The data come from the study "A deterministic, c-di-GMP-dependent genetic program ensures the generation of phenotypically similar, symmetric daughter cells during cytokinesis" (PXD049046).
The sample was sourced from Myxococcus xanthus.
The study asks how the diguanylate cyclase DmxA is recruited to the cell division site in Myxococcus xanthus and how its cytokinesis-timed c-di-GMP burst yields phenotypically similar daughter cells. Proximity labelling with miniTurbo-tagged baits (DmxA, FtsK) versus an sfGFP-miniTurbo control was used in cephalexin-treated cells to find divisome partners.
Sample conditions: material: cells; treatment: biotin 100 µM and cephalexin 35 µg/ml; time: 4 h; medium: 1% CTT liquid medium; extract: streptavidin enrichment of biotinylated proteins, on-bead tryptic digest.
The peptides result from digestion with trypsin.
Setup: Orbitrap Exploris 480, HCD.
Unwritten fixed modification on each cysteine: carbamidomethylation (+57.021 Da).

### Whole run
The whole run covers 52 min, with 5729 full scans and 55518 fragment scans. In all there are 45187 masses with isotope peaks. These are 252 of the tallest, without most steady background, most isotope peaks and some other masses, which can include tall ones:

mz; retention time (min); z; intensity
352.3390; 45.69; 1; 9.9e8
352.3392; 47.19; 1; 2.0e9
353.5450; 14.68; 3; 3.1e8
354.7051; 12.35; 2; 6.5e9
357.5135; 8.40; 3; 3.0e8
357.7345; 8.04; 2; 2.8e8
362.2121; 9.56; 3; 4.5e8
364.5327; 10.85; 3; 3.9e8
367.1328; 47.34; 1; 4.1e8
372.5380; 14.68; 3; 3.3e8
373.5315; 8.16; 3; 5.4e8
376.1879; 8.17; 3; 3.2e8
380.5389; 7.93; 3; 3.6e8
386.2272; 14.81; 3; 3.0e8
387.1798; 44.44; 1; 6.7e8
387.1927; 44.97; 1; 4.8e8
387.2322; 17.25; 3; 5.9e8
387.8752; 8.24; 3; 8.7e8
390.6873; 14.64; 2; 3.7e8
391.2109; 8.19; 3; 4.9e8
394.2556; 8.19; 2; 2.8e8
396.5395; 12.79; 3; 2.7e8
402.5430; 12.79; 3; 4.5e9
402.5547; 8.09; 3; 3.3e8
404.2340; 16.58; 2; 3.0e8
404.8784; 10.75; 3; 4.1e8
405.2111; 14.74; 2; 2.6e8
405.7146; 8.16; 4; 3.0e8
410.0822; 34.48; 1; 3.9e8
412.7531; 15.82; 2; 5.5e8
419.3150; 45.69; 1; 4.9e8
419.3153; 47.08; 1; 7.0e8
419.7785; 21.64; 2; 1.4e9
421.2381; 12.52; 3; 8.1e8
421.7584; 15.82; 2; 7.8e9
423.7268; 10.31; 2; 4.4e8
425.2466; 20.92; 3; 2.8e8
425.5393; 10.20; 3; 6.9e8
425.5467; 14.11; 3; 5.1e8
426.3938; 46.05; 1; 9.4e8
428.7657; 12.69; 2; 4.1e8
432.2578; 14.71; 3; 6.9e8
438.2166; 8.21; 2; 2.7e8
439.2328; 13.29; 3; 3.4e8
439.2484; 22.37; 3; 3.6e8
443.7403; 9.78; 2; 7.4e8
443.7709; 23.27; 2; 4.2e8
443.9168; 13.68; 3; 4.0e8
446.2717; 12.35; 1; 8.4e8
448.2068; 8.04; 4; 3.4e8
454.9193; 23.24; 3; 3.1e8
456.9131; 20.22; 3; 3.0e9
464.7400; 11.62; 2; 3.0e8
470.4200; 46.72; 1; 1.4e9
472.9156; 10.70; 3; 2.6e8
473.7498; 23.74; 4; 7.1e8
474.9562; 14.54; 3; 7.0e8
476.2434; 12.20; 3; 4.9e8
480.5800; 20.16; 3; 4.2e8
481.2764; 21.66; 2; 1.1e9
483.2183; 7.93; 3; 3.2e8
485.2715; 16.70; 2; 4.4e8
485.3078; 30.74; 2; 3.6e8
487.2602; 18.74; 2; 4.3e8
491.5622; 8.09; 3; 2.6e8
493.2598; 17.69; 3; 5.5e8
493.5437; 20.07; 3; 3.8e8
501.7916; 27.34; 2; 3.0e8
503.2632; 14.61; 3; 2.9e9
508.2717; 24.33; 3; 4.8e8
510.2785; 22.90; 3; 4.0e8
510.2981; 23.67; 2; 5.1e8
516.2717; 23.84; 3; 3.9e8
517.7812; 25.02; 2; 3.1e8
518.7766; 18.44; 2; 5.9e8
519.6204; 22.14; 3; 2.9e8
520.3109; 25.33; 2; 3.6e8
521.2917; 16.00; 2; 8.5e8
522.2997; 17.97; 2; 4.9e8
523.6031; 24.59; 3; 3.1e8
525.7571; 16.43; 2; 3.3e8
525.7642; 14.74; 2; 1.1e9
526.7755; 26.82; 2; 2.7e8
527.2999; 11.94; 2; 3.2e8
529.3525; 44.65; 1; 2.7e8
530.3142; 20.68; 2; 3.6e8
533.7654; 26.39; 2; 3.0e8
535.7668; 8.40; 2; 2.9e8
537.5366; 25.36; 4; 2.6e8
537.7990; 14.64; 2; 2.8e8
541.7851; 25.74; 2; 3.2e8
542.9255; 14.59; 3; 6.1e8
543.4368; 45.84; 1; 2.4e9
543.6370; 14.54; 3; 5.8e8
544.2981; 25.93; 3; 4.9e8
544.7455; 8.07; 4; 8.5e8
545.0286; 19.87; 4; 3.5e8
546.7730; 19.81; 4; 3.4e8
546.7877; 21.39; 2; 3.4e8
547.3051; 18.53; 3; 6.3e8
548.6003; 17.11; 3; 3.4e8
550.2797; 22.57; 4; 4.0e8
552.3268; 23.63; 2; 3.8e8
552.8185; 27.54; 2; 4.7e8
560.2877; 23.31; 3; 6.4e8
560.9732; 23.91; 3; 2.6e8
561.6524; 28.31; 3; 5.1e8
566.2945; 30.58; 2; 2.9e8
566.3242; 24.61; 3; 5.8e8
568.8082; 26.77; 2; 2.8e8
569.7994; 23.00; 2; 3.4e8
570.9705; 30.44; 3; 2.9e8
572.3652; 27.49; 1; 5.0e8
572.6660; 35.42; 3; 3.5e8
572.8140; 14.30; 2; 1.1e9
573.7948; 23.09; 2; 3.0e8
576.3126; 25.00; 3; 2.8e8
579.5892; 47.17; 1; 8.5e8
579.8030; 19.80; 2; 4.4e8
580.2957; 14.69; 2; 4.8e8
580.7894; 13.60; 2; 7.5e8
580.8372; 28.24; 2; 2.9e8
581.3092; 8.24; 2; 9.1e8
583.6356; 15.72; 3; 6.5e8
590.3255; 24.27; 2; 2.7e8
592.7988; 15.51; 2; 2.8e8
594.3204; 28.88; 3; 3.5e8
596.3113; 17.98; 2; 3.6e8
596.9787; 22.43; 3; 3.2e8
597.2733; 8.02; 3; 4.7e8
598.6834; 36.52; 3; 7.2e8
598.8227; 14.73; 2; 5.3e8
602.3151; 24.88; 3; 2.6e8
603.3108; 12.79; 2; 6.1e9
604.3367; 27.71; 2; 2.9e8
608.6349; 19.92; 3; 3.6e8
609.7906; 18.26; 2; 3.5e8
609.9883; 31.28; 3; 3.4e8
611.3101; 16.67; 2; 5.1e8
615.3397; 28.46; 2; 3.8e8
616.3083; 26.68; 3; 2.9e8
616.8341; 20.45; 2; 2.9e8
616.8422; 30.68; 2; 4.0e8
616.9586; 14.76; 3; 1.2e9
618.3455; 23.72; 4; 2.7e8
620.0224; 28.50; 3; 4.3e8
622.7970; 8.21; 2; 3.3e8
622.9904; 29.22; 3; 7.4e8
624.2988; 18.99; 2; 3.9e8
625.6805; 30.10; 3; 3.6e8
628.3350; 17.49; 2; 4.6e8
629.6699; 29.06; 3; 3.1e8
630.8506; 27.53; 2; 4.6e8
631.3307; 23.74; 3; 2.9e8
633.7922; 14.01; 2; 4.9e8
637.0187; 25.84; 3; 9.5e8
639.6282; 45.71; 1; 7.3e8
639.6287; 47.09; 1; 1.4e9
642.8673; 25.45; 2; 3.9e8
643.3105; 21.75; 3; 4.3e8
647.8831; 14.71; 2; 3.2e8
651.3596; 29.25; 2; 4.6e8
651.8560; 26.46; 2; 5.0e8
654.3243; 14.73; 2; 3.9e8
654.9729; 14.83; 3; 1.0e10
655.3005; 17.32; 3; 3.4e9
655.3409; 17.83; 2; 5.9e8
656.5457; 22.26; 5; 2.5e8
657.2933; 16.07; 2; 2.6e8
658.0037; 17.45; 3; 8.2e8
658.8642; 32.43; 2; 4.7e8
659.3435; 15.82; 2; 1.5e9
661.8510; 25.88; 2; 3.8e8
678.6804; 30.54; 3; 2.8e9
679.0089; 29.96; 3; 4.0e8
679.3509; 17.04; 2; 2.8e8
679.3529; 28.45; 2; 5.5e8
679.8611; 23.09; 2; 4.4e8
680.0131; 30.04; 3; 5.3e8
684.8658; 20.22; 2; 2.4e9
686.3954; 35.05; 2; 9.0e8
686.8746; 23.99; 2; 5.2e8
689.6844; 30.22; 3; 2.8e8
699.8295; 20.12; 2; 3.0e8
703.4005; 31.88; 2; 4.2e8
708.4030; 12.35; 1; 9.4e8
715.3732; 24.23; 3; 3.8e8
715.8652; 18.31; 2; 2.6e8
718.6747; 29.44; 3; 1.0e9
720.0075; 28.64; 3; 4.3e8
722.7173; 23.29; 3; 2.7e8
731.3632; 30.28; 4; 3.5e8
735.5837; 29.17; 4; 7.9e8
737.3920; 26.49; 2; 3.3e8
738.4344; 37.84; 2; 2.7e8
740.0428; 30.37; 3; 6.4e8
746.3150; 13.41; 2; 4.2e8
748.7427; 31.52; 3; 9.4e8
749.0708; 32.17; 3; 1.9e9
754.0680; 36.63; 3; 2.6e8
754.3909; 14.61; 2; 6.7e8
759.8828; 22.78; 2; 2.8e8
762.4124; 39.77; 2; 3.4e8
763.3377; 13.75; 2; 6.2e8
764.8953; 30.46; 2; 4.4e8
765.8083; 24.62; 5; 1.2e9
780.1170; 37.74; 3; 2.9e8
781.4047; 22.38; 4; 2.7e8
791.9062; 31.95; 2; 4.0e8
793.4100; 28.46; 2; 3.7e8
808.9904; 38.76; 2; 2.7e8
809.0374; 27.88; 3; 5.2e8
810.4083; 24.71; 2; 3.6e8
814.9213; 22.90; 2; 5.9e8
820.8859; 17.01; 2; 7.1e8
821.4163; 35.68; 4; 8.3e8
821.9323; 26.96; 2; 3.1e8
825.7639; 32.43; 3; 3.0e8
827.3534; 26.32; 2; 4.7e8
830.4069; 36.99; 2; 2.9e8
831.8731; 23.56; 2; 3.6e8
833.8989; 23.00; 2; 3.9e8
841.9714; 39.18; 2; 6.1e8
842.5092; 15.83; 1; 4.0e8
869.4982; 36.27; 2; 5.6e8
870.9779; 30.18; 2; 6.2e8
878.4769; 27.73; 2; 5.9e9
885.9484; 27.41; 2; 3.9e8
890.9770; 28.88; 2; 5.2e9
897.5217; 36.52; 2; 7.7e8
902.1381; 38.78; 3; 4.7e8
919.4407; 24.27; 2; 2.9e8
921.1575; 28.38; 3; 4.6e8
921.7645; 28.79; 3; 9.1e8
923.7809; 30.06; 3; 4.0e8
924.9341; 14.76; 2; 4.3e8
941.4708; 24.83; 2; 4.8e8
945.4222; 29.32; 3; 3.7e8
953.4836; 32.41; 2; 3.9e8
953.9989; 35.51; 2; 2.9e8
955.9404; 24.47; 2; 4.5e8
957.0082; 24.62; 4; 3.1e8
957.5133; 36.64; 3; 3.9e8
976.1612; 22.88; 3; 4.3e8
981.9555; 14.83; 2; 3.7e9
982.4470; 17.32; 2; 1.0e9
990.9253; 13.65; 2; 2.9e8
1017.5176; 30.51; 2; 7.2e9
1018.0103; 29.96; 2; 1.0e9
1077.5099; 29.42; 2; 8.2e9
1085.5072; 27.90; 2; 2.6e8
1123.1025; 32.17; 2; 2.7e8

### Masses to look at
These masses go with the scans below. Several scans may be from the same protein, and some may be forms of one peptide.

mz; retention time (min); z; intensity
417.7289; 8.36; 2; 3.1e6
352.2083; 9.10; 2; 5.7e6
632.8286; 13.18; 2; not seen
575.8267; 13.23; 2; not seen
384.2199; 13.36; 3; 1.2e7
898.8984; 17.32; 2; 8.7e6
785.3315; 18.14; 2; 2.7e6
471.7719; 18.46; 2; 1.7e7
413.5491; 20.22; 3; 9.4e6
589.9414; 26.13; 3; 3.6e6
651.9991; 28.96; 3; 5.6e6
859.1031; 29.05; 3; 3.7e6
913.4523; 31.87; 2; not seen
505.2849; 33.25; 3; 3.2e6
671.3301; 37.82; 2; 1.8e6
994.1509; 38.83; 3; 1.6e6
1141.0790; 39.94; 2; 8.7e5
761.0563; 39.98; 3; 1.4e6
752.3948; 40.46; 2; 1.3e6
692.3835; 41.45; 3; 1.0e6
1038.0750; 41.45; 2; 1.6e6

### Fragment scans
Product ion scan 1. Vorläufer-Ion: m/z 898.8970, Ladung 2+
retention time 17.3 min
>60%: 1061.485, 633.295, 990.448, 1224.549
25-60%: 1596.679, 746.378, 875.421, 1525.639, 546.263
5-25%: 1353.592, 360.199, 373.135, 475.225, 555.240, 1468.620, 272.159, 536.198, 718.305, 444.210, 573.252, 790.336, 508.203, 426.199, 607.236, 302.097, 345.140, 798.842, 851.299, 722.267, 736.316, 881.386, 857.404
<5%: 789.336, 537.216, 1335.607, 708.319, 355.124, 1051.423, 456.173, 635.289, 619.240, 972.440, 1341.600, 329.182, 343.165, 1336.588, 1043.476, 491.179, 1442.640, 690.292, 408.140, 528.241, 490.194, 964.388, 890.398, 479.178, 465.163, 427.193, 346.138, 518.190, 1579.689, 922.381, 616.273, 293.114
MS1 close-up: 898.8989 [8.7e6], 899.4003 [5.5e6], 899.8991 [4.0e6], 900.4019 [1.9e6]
Annotated peaks:
272.159: b3
293.114: int. EY
302.097: int. GDE
329.182: b4
360.199: y3
373.135: int. AGDE
408.140: int. DEY
426.199: b5-H2O
444.210: b5
465.163: int. GDEY
475.225: y4
479.178: int. DEYA
546.263: y5
555.240: b6-H2O
573.252: b6
616.273: y6-NH3
633.295: y6
708.319: a7
718.305: b7-H2O
736.316: b7
746.378: y7
789.336: b8-H2O
790.336: y15-NH3 2+
798.842: y15 2+
857.404: y8-H2O
875.421: y8
922.381: b9
972.440: y9-H2O
990.448: y9
1043.476: y10-H2O
1051.423: b10
1061.485: y10
1224.549: y11
1353.592: y12
1468.620: y13
1525.639: y14
1596.679: y15
Hits:
  TVAGDEYADELSADNAR	high
Protein: Hypothetical abductin-like protein (Q846R8)

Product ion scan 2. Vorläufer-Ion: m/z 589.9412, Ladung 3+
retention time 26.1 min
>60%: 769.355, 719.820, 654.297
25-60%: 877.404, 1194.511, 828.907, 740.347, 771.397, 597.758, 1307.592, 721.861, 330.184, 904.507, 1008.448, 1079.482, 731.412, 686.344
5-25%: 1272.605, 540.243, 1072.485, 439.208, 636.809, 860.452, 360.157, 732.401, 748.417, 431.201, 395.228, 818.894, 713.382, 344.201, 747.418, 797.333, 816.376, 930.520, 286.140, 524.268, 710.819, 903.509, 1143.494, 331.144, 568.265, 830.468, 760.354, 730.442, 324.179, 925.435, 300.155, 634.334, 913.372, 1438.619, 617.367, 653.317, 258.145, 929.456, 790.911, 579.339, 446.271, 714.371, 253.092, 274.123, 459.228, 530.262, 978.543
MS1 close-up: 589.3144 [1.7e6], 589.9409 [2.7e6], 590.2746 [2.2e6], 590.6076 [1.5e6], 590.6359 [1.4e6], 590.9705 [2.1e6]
Annotated peaks:
300.155: int. LDA
330.184: b3
344.201: int. VML
360.157: int. MLD
395.228: y3
439.208: y7 2+
459.228: int. VMLD
524.268: y4
540.243: y9 2+
597.758: y10 2+
653.317: y5
654.297: y11 2+
710.819: y12-H2O 2+
719.820: y12 2+
740.347: y6
760.354: y13-H2O 2+
769.355: y13 2+
818.894: y14 2+
877.404: y7
1008.448: y8
1079.482: y9
1194.511: y10
1307.592: y11
1438.619: y12
Hits:
  MVVMLDAMHSEEFTK	high
Protein: Aha1 domain protein (MXAN_2836, Q1D8H6)

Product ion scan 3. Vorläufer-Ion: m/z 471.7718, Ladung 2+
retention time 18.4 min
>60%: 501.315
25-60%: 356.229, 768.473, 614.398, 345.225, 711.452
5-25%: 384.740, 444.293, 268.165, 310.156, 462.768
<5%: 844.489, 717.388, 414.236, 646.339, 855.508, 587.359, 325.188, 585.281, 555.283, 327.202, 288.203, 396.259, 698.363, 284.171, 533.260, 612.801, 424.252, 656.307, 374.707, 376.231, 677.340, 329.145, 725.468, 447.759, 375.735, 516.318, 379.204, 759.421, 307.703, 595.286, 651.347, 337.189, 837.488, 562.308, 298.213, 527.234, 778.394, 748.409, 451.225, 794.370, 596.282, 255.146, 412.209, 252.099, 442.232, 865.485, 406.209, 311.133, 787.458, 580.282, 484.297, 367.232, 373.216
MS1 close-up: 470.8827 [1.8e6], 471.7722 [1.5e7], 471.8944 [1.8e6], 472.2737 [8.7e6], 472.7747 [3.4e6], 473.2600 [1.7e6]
Annotated peaks:
268.165: int. GPL
288.203: y2
307.703: y6 2+
311.133: b4-H2O
325.188: int. GPLG
327.202: int. LGVG
329.145: b4
345.225: y3
356.229: y7 2+
367.232: int. PLGV
376.231: y8-NH3 2+
384.740: y8 2+
414.236: a5
442.232: b5
444.293: y4
462.768: prec-H2O 2+
501.315: y5
614.398: y6
711.452: y7
768.473: y8
837.488: y9-H2O
855.508: y9
Hits:
  SSGPLGVGLR	high
Protein: Hypothetical abductin-like protein (Q846R8)

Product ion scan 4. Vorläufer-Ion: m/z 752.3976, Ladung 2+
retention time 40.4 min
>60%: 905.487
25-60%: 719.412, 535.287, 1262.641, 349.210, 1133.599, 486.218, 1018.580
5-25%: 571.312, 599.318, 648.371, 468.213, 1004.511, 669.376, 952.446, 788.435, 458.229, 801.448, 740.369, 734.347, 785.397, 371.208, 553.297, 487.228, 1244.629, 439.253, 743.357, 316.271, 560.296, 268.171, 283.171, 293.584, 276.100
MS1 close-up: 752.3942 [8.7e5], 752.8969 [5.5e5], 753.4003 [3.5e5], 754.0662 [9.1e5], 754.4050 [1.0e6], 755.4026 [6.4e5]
Annotated peaks:
349.210: y3
371.208: int. IWA
468.213: b5-H2O
486.218: b5
535.287: y4
648.371: y5
719.412: y6
905.487: y7
1018.580: y8
1133.599: y9
1244.629: y10-H2O
1262.641: y10
Hits:
  AGIEDIWALWTTK	high
Protein: Aha1 domain protein (MXAN_2836, Q1D8H6)

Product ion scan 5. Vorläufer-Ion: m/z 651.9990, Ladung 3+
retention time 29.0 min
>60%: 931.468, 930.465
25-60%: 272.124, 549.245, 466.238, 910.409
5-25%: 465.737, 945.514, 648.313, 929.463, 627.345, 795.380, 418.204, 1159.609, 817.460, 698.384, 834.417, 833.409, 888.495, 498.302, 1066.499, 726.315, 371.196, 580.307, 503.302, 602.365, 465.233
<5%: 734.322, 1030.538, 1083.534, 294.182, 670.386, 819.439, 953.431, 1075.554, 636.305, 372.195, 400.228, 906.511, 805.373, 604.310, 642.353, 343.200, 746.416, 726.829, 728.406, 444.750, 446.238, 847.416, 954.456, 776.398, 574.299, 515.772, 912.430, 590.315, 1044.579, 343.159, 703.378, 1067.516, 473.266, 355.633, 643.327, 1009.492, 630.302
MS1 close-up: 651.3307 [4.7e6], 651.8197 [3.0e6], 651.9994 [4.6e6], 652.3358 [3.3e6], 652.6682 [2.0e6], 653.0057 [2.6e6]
Annotated peaks:
272.124: int. GVD
343.159: int. AGVD
343.200: int. VVGS
400.228: b9-H2O 2+
418.204: y4
444.750: b10 2+
473.266: b11 2+
503.302: b5
549.245: y5
580.307: b13 2+
602.365: b6
630.302: y6-H2O
648.313: y6
703.378: b15 2+
728.406: b8-H2O
746.416: b8
795.380: y7
817.460: b9
888.495: b10
910.409: y8
945.514: b11
1044.579: b12
1066.499: y10
1159.609: b13
Hits:
  KGAFVVGSAAGVDFVMGDAR	high
Protein: Hypothetical abductin-like protein (Q846R8)

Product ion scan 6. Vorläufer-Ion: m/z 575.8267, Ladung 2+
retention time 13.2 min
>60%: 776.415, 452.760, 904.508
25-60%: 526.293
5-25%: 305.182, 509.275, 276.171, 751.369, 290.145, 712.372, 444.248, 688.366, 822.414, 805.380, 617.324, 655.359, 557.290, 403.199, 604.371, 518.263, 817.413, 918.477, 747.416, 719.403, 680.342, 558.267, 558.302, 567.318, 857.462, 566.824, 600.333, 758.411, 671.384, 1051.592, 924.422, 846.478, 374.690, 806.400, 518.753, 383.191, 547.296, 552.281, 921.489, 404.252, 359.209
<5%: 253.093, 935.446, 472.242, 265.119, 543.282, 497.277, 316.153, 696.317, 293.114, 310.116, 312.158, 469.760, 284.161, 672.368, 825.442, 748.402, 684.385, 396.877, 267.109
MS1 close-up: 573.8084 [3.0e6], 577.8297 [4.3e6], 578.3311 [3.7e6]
Annotated peaks:
276.171: int. FK
305.182: y3
316.153: int. DSL
404.252: y4
444.248: y9-NH3 2+
452.760: y9 2+
526.293: y10 2+
547.296: b5
566.824: prec-H2O 2+
567.318: prec-NH3 2+
604.371: y6
719.403: y7
747.416: b7
758.411: y8-H2O
776.415: y8
846.478: b8
904.508: y9
1051.592: y10
Hits:
  VFKGDSLVASK	high
Protein: Hypothetical abductin-like protein (Q846R8)

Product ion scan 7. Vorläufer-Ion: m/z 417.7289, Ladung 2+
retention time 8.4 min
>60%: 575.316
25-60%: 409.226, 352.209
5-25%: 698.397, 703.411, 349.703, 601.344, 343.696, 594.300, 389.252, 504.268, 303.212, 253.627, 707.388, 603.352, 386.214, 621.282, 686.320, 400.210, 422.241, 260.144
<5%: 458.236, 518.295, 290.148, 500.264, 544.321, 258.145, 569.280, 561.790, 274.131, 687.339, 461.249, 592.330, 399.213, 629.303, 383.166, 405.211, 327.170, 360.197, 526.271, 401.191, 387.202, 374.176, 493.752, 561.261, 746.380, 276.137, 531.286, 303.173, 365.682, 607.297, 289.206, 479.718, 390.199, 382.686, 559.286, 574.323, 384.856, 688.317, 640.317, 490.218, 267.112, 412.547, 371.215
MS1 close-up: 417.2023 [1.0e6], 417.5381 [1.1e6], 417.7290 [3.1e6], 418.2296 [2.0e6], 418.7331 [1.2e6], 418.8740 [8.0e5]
Annotated peaks:
260.144: b2
343.696: y6-NH3 2+
352.209: y6 2+
389.252: y3
518.295: y4
575.316: y5
703.411: y6
Hits:
  MKGELTR	fairly high
Protein: Hypothetical abductin-like protein (Q846R8)
Probable co-eluting peptide: HPGAIGQR (2+, m/z 418.23): y3 360.197, y5 544.321, y6 601.344, y7 698.397

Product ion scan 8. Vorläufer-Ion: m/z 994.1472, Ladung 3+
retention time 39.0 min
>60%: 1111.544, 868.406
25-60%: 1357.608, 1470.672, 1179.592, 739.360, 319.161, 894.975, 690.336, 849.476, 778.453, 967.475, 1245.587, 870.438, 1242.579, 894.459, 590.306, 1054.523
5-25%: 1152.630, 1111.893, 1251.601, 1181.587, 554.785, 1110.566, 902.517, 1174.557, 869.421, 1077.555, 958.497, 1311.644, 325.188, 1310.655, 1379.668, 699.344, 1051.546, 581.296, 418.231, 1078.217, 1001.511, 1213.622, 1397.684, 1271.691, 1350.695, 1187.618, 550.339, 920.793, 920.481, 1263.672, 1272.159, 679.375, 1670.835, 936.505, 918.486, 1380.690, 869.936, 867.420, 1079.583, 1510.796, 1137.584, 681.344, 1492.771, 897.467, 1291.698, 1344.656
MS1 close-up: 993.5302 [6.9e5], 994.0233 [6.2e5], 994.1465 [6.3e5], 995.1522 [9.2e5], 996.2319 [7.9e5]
Annotated peaks:
319.161: y3
418.231: y4
550.339: b5
554.785: b11 2+
581.296: y5
590.306: b12 2+
679.375: b6
690.336: b14-H2O 2+
699.344: b14 2+
739.360: y7
778.453: b7
849.476: b8
868.406: y8
869.936: b17 2+
936.505: b9
967.475: y9
1051.546: b10
1054.523: y10
1111.544: y11
1179.592: b12
1242.579: y12
1310.655: b13
1357.608: y13
1379.668: b14-H2O
1397.684: b14
1470.672: y14
1492.771: b15-H2O
Hits:
  IHSVIEVASDGAMSIIDMGSVEGTYVN[+0.9840]GK	fairly high
Protein: Hypothetical abductin-like protein (Q846R8)

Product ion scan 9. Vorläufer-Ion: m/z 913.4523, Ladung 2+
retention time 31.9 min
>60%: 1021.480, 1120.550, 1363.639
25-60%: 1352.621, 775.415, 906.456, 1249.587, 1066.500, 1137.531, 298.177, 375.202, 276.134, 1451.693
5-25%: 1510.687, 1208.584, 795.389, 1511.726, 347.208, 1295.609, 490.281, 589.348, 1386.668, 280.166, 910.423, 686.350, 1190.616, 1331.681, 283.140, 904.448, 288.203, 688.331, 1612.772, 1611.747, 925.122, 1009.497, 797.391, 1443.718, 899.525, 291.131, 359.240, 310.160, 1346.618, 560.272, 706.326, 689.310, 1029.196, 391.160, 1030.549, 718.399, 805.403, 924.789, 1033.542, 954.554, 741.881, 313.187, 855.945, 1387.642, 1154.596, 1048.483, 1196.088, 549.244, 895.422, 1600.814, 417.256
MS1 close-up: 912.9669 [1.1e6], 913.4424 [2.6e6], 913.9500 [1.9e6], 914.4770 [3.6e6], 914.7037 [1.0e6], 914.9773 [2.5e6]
Against scan 5, the neutral mass is about 128.09 Da lighter. Recurring here: that scan's y5, y7, y8 and y10.
Annotated peaks:
276.134: b3
347.208: a4
375.202: b4
549.244: y5
560.272: y11-H2O 2+
795.389: y7
904.448: prec-H2O 2+
910.423: y8
1009.497: y9
1048.483: y10-H2O
1066.500: y10
1137.531: y11
1208.584: y12
1295.609: y13
1352.621: y14
1451.693: y15
Hits:
  GAFVVGSAAGVDFVMGDAR	high
Protein: Hypothetical abductin-like protein (Q846R8)

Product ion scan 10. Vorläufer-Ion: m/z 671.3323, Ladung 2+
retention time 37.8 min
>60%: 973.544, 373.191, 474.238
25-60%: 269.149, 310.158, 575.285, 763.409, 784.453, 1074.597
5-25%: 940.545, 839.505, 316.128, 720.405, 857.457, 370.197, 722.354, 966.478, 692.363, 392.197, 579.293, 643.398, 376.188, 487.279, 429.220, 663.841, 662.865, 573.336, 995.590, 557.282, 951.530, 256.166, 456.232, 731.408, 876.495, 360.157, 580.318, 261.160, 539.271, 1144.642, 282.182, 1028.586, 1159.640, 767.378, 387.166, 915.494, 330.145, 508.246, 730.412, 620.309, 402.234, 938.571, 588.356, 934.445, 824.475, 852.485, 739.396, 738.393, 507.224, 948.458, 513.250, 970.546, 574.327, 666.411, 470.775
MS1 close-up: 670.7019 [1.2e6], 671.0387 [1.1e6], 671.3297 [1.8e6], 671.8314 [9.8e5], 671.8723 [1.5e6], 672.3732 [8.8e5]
Annotated peaks: nothing assigned
Hits: no reliable match

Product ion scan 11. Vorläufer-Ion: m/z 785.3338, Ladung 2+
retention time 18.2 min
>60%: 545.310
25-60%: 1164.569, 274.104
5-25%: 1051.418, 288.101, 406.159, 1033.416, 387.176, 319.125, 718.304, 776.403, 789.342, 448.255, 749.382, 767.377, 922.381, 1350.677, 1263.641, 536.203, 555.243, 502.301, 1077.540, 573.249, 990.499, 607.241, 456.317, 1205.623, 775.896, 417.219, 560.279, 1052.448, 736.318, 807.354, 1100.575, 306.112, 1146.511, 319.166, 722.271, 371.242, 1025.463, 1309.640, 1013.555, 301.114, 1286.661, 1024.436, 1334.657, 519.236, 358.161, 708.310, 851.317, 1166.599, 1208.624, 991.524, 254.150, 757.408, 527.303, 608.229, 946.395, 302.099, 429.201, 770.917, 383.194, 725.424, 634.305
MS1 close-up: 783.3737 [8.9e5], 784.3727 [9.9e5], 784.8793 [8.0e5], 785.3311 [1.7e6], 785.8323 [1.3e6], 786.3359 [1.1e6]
Against scan 1, the neutral mass is about 227.13 Da lighter. Recurring here: that scan's b6, b7, b9 and b10. Moved by the same mass: that scan's y6 to 406.159 (y4 here).
Annotated peaks:
254.150: b3-H2O
274.104: int. SAD
301.114: y3-H2O
302.099: y3-NH3
319.125: y3
358.161: int. DEL
406.159: y4
429.201: int. ADEL
519.236: y5
555.243: b6-H2O
573.249: b6
718.304: b7-H2O
736.318: b7
789.342: b8-H2O
807.354: b8
922.381: b9
1033.416: b10-H2O
1051.418: b10
1146.511: b11-H2O
Hits:
  TVAGDEYADELSADN	high
Protein: Hypothetical abductin-like protein (Q846R8)

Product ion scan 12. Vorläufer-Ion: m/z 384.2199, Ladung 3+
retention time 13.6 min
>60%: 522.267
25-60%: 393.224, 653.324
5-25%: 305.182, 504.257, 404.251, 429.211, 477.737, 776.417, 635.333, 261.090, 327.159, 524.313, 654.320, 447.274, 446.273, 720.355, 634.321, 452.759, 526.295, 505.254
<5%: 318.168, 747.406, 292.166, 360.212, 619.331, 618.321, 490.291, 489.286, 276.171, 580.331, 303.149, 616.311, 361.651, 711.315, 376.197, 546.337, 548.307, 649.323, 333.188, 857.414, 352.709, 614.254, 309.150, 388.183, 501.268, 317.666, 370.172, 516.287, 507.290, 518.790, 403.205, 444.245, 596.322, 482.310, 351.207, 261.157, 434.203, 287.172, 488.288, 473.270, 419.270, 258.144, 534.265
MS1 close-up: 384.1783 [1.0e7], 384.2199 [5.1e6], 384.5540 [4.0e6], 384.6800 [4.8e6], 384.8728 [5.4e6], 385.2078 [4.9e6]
Same neutral mass as scan 6, in a different charge state and at about the same time. Shared peaks include that scan's b7, y3, y4, y8, y9 2+ and y10 2+.
Annotated peaks:
287.172: y3-H2O
305.182: y3
309.150: b6-NH3 2+
317.666: b6 2+
404.251: y4
444.245: y9-NH3 2+
452.759: y9 2+
526.295: y10 2+
616.311: b6-H2O
634.321: b6
747.406: b7
776.417: y8
Hits:
  VFKGDSLVASK	high
Protein: Hypothetical abductin-like protein (Q846R8)

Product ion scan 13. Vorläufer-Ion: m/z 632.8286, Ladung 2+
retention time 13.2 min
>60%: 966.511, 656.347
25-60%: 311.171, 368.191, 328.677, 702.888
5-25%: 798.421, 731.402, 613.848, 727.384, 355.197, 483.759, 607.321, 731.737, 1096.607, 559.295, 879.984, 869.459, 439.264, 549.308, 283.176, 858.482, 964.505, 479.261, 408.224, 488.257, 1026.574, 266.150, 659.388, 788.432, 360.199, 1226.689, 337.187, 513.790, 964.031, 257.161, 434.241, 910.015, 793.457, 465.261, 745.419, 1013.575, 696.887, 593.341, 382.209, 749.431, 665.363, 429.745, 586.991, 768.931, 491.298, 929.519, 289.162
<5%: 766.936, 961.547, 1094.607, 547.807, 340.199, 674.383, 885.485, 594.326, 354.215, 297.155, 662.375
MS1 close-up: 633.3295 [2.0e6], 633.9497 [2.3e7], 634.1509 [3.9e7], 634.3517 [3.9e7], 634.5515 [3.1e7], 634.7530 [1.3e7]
Annotated peaks:
257.161: y2-H2O
559.295: y10-H2O 2+
674.383: y6
745.419: y7
Hits:
  EVYQAALSQQK	low
Protein: Tetratricopeptide repeat protein (BHS09_09520, A0A4Y6CXD6), if the peptide is right

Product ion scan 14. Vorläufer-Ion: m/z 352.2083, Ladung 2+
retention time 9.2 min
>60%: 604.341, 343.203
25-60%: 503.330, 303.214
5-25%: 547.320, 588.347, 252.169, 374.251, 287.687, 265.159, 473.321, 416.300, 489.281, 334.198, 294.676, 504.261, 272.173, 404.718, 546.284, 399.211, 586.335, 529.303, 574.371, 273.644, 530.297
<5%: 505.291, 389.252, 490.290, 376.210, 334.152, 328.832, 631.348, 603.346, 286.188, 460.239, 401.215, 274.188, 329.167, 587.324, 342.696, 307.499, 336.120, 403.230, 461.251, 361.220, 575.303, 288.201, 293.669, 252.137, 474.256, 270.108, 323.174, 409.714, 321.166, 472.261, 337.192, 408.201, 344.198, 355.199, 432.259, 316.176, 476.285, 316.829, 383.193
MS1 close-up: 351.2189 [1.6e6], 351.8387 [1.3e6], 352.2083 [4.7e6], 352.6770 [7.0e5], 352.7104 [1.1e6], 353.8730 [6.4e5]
Annotated peaks:
265.159: y5-H2O 2+
288.201: y2
293.669: y6-H2O 2+
343.203: prec-H2O 2+
389.252: y3
490.290: y4
529.303: b6
530.297: y5-NH3
547.320: y5
586.335: y6-H2O
587.324: y6-NH3
604.341: y6
Hits:
  VGGTTIR	high
Protein: Hypothetical abductin-like protein (Q846R8)

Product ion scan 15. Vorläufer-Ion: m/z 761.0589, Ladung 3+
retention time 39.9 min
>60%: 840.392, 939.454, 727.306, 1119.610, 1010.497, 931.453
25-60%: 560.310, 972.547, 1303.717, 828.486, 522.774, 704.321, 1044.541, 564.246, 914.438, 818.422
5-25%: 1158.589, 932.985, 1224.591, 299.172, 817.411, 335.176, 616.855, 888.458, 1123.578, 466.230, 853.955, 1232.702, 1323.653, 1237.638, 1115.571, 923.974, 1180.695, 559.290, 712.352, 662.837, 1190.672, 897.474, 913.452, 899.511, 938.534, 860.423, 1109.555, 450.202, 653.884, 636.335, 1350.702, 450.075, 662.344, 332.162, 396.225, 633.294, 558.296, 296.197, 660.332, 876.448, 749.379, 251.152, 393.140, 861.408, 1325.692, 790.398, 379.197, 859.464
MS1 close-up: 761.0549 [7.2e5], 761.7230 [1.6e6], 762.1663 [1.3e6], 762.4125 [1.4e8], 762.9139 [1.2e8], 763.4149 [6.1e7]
Annotated peaks:
299.172: int. ALN
332.162: int. PAY
335.176: y3
379.197: b4-NH3
393.140: int. YND
396.225: b4
450.202: y4
559.290: b5
564.246: y5
660.332: b6
727.306: y6
840.392: y7
860.423: b8
913.452: b9-H2O
914.438: b9-NH3
931.453: b9
939.454: y8
1010.497: y9
1044.541: b10
1123.578: y10
1158.589: b11
1237.638: y11
1325.692: b13-NH3
1350.702: y12
Hits:
  LNPAYTEAALNLAVIYNDMGK	high
Protein: Tetratricopeptide repeat protein (BHS09_09520, A0A4Y6CXD6)

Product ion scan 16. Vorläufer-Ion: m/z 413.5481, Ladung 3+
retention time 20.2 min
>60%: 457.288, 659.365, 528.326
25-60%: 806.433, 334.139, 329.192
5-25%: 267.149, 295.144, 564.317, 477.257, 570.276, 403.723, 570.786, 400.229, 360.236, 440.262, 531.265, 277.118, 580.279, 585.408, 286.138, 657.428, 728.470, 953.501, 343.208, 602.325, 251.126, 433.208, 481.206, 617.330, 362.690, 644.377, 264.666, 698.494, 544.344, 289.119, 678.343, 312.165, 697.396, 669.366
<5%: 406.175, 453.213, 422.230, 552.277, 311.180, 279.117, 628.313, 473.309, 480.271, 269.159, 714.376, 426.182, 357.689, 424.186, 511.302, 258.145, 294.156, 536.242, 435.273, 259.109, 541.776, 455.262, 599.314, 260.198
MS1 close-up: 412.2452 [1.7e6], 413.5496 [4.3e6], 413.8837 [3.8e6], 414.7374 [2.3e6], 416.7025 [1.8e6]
Annotated peaks:
258.145: a3
259.109: int. EF-H2O
264.666: y5 2+
267.149: int. FF-CO
277.118: int. EF
279.117: int. FM
286.138: b3
295.144: int. FF
311.180: int. PGR
334.139: int. GEF
343.208: y3-NH3
360.236: y3
403.723: y7 2+
406.175: int. EFF-H2O
424.186: int. EFF
426.182: int. FFM
433.208: b4
440.262: y4-NH3
457.288: y4
477.257: y8 2+
481.206: int. GEFF
511.302: y5-NH3
528.326: y5
541.776: y9 2+
580.279: b5
659.365: y6
806.433: y7
953.501: y8
Hits:
  VGEFFMAPGRK	high
Protein: Hypothetical abductin-like protein (Q846R8)

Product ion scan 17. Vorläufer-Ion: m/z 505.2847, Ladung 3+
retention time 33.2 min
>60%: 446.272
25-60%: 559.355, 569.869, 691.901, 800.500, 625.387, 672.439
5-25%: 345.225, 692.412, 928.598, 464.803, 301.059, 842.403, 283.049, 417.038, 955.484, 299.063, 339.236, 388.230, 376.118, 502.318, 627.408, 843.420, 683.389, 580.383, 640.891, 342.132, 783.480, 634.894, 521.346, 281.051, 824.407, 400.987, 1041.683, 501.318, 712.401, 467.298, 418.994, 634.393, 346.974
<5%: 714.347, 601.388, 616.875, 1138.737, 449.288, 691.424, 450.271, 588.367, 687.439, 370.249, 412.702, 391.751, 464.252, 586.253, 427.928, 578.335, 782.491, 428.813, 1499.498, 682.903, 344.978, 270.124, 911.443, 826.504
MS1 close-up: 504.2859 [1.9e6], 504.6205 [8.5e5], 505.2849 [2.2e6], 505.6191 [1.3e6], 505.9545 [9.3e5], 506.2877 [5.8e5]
Annotated peaks:
339.236: int. PLK
342.132: int. DEP
345.225: y3
376.118: b3
391.751: y7-H2O 2+
412.702: b7-H2O 2+
446.272: y4
464.803: y8 2+
467.298: int. PLKQ
521.346: y9 2+
559.355: y5
569.869: y10 2+
580.383: int. PLKQL
586.253: b5
625.387: y11-H2O 2+
634.393: y11 2+
634.894: y11 2+ isotope
672.439: y6
682.903: y12-H2O 2+
683.389: y12-NH3 2+
691.901: y12 2+
714.347: b6
782.491: y7-H2O
783.480: y7-NH3
800.500: y7
824.407: b7-H2O
842.403: b7
928.598: y8
955.484: b8
1041.683: y9
1138.737: y10
Hits:
  MDEPLKQLLTLGR	high
Protein: Tetratricopeptide repeat protein (BHS09_09520, A0A4Y6CXD6)

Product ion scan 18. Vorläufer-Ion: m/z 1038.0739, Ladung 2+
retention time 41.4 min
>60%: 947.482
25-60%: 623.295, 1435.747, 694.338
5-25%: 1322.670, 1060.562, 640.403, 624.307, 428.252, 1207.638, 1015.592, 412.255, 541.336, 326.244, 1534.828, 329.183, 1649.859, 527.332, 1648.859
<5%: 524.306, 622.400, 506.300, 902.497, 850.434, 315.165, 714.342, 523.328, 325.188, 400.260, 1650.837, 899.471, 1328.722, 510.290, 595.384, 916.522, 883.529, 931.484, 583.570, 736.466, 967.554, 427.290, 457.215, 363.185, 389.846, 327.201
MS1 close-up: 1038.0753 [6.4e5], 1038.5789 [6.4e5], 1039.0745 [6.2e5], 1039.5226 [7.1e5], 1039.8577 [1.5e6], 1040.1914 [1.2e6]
Annotated peaks:
315.165: int. TNV
325.188: int. PGVA
326.244: b3
327.201: int. NVI
329.183: int. LTN
363.185: y3
427.290: b4
428.252: int. VLTN
523.328: b5-H2O
524.306: b5-NH3
541.336: b5
622.400: b6-H2O
623.295: y5
640.403: b6
694.338: y6
736.466: b7-NH3
850.434: y8
947.482: y9
1015.592: b9
1060.562: y10
1207.638: y11
1322.670: y12
1435.747: y13
1534.828: y14
1648.859: y15
1649.859: y15 isotope
Hits:
  LVLTNVIDFLPGVAPYESK	high
Protein: Aha1 domain protein (MXAN_2836, Q1D8H6)

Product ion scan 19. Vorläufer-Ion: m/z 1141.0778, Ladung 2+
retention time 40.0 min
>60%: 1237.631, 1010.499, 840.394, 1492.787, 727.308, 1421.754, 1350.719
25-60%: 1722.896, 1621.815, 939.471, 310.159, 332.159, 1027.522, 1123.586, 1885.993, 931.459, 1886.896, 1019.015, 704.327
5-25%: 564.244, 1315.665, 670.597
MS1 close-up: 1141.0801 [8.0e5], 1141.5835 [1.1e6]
The same neutral mass as scan 15, at another charge and at about the same time. Shared peaks include that scan's y5, y6, y7, y8, y9, y10, y11 and y12.
Annotated peaks:
332.159: int. PAY
564.244: y5
727.308: y6
840.394: y7
931.459: b9
939.471: y8
1010.499: y9
1019.015: y19-NH3 2+
1027.522: y19 2+
1123.586: y10
1237.631: y11
1350.719: y12
1421.754: y13
1492.787: y14
1621.815: y15
1722.896: y16
Hits:
  LNPAYTEAALNLAVIYNDMGK	high
Protein: Tetratricopeptide repeat protein (BHS09_09520, A0A4Y6CXD6)

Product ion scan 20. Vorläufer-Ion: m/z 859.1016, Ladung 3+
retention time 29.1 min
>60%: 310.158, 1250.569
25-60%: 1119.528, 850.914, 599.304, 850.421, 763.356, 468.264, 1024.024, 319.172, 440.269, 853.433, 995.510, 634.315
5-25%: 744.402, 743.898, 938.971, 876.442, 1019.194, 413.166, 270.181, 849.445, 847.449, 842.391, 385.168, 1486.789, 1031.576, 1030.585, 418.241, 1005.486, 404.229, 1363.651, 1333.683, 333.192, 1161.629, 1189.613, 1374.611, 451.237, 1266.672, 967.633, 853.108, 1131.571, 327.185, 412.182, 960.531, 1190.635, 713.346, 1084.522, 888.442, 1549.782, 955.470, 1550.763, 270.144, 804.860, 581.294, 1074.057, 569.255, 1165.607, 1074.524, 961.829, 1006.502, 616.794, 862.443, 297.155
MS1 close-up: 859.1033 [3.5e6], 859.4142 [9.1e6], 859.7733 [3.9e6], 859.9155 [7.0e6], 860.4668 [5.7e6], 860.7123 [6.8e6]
Annotated peaks:
270.181: int. VGI
297.155: b3-H2O
412.182: b4-H2O
413.166: b4-NH3
569.255: b6-NH3
743.898: y13 2+
744.402: y13 2+ isotope
853.433: prec-NH3 3+
888.442: y16 2+
938.971: y17 2+
995.510: y18 2+
1024.024: y19 2+
1030.585: y9
1161.629: y10
1486.789: y13
Hits:
  QSVDVGITSSDPEVMGSLDKELIR	fairly high
Protein: Hypothetical abductin-like protein (Q846R8)

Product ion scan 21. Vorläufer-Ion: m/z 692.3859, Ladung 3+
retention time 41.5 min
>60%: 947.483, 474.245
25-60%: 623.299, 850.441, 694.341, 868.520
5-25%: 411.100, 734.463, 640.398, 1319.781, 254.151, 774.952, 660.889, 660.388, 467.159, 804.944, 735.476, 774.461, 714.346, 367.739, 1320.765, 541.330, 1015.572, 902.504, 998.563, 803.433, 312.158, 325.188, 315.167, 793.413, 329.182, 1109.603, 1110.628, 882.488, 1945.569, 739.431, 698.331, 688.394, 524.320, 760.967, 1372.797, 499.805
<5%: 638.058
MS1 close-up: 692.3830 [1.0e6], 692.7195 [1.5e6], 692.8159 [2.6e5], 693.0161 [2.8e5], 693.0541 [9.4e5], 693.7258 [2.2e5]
The same neutral mass as scan 18, in a different charge state and at about the same time. Recurring here: that scan's b5, b6, b9, y5, y6, y8 and y9.
Annotated peaks:
254.151: int. PGV
312.158: y5 2+
315.167: int. TNV
325.188: int. PGVA
329.182: int. LTN
474.245: y9 2+
541.330: b5
623.299: y5
640.398: b6
694.341: y6
735.476: b7-H2O
793.413: y7
850.441: y8
868.520: b8
947.483: y9
998.563: b9-NH3
1015.572: b9
Hits:
  LVLTNVIDFLPGVAPYESK	high
Protein: Aha1 domain protein (MXAN_2836, Q1D8H6)

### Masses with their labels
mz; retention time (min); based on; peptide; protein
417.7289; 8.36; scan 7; MKGELTR; Hypothetical abductin-like protein (Q846R8)
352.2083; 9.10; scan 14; VGGTTIR; Hypothetical abductin-like protein (Q846R8)
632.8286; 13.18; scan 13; EVYQAALSQQK (uncertain); Tetratricopeptide repeat protein (A0A4Y6CXD6), if the peptide is right
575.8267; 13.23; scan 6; VFKGDSLVASK; Hypothetical abductin-like protein (Q846R8)
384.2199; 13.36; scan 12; VFKGDSLVASK; Hypothetical abductin-like protein (Q846R8)
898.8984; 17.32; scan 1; TVAGDEYADELSADNAR; Hypothetical abductin-like protein (Q846R8)
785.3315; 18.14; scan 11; TVAGDEYADELSADN; Hypothetical abductin-like protein (Q846R8)
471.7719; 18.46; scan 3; SSGPLGVGLR; Hypothetical abductin-like protein (Q846R8)
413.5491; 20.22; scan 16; VGEFFMAPGRK; Hypothetical abductin-like protein (Q846R8)
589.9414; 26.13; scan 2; MVVMLDAMHSEEFTK; Aha1 domain protein (Q1D8H6)
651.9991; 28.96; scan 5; KGAFVVGSAAGVDFVMGDAR; Hypothetical abductin-like protein (Q846R8)
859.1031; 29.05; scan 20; QSVDVGITSSDPEVMGSLDKELIR; Hypothetical abductin-like protein (Q846R8)
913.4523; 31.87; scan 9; GAFVVGSAAGVDFVMGDAR; Hypothetical abductin-like protein (Q846R8)
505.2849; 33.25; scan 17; MDEPLKQLLTLGR; Tetratricopeptide repeat protein (A0A4Y6CXD6)
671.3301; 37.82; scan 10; unknown; -
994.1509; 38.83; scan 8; IHSVIEVASDGAMSIIDMGSVEGTYVN[+0.9840]GK; Hypothetical abductin-like protein (Q846R8)
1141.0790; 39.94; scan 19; LNPAYTEAALNLAVIYNDMGK; Tetratricopeptide repeat protein (A0A4Y6CXD6)
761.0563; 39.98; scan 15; LNPAYTEAALNLAVIYNDMGK; Tetratricopeptide repeat protein (A0A4Y6CXD6)
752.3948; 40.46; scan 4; AGIEDIWALWTTK; Aha1 domain protein (Q1D8H6)
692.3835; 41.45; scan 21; LVLTNVIDFLPGVAPYESK; Aha1 domain protein (Q1D8H6)
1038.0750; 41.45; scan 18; LVLTNVIDFLPGVAPYESK; Aha1 domain protein (Q1D8H6)

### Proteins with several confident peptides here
- Scans 1, 3, 5, 6, 7, 8, 9, 11, 12, 14, 16 and 20: 11 peptides of Hypothetical abductin-like protein (Q846R8). These scans cover residues 9-19, 46-74, 89-95, 188-197, 205-234, 258-264, 351-367 and 527-550 of its 640 residues.
- Scans 2, 4, 18 and 21: 3 peptides of Aha1 domain protein (MXAN_2836, Q1D8H6). These scans cover residues 16-28, 94-112 and 126-140 of its 158 residues.
- Scans 15, 17 and 19: 2 peptides of Tetratricopeptide repeat protein (BHS09_09520, A0A4Y6CXD6). These scans cover residues 1-13 and 68-88 of its 240 residues. Scan 13 may belong here too.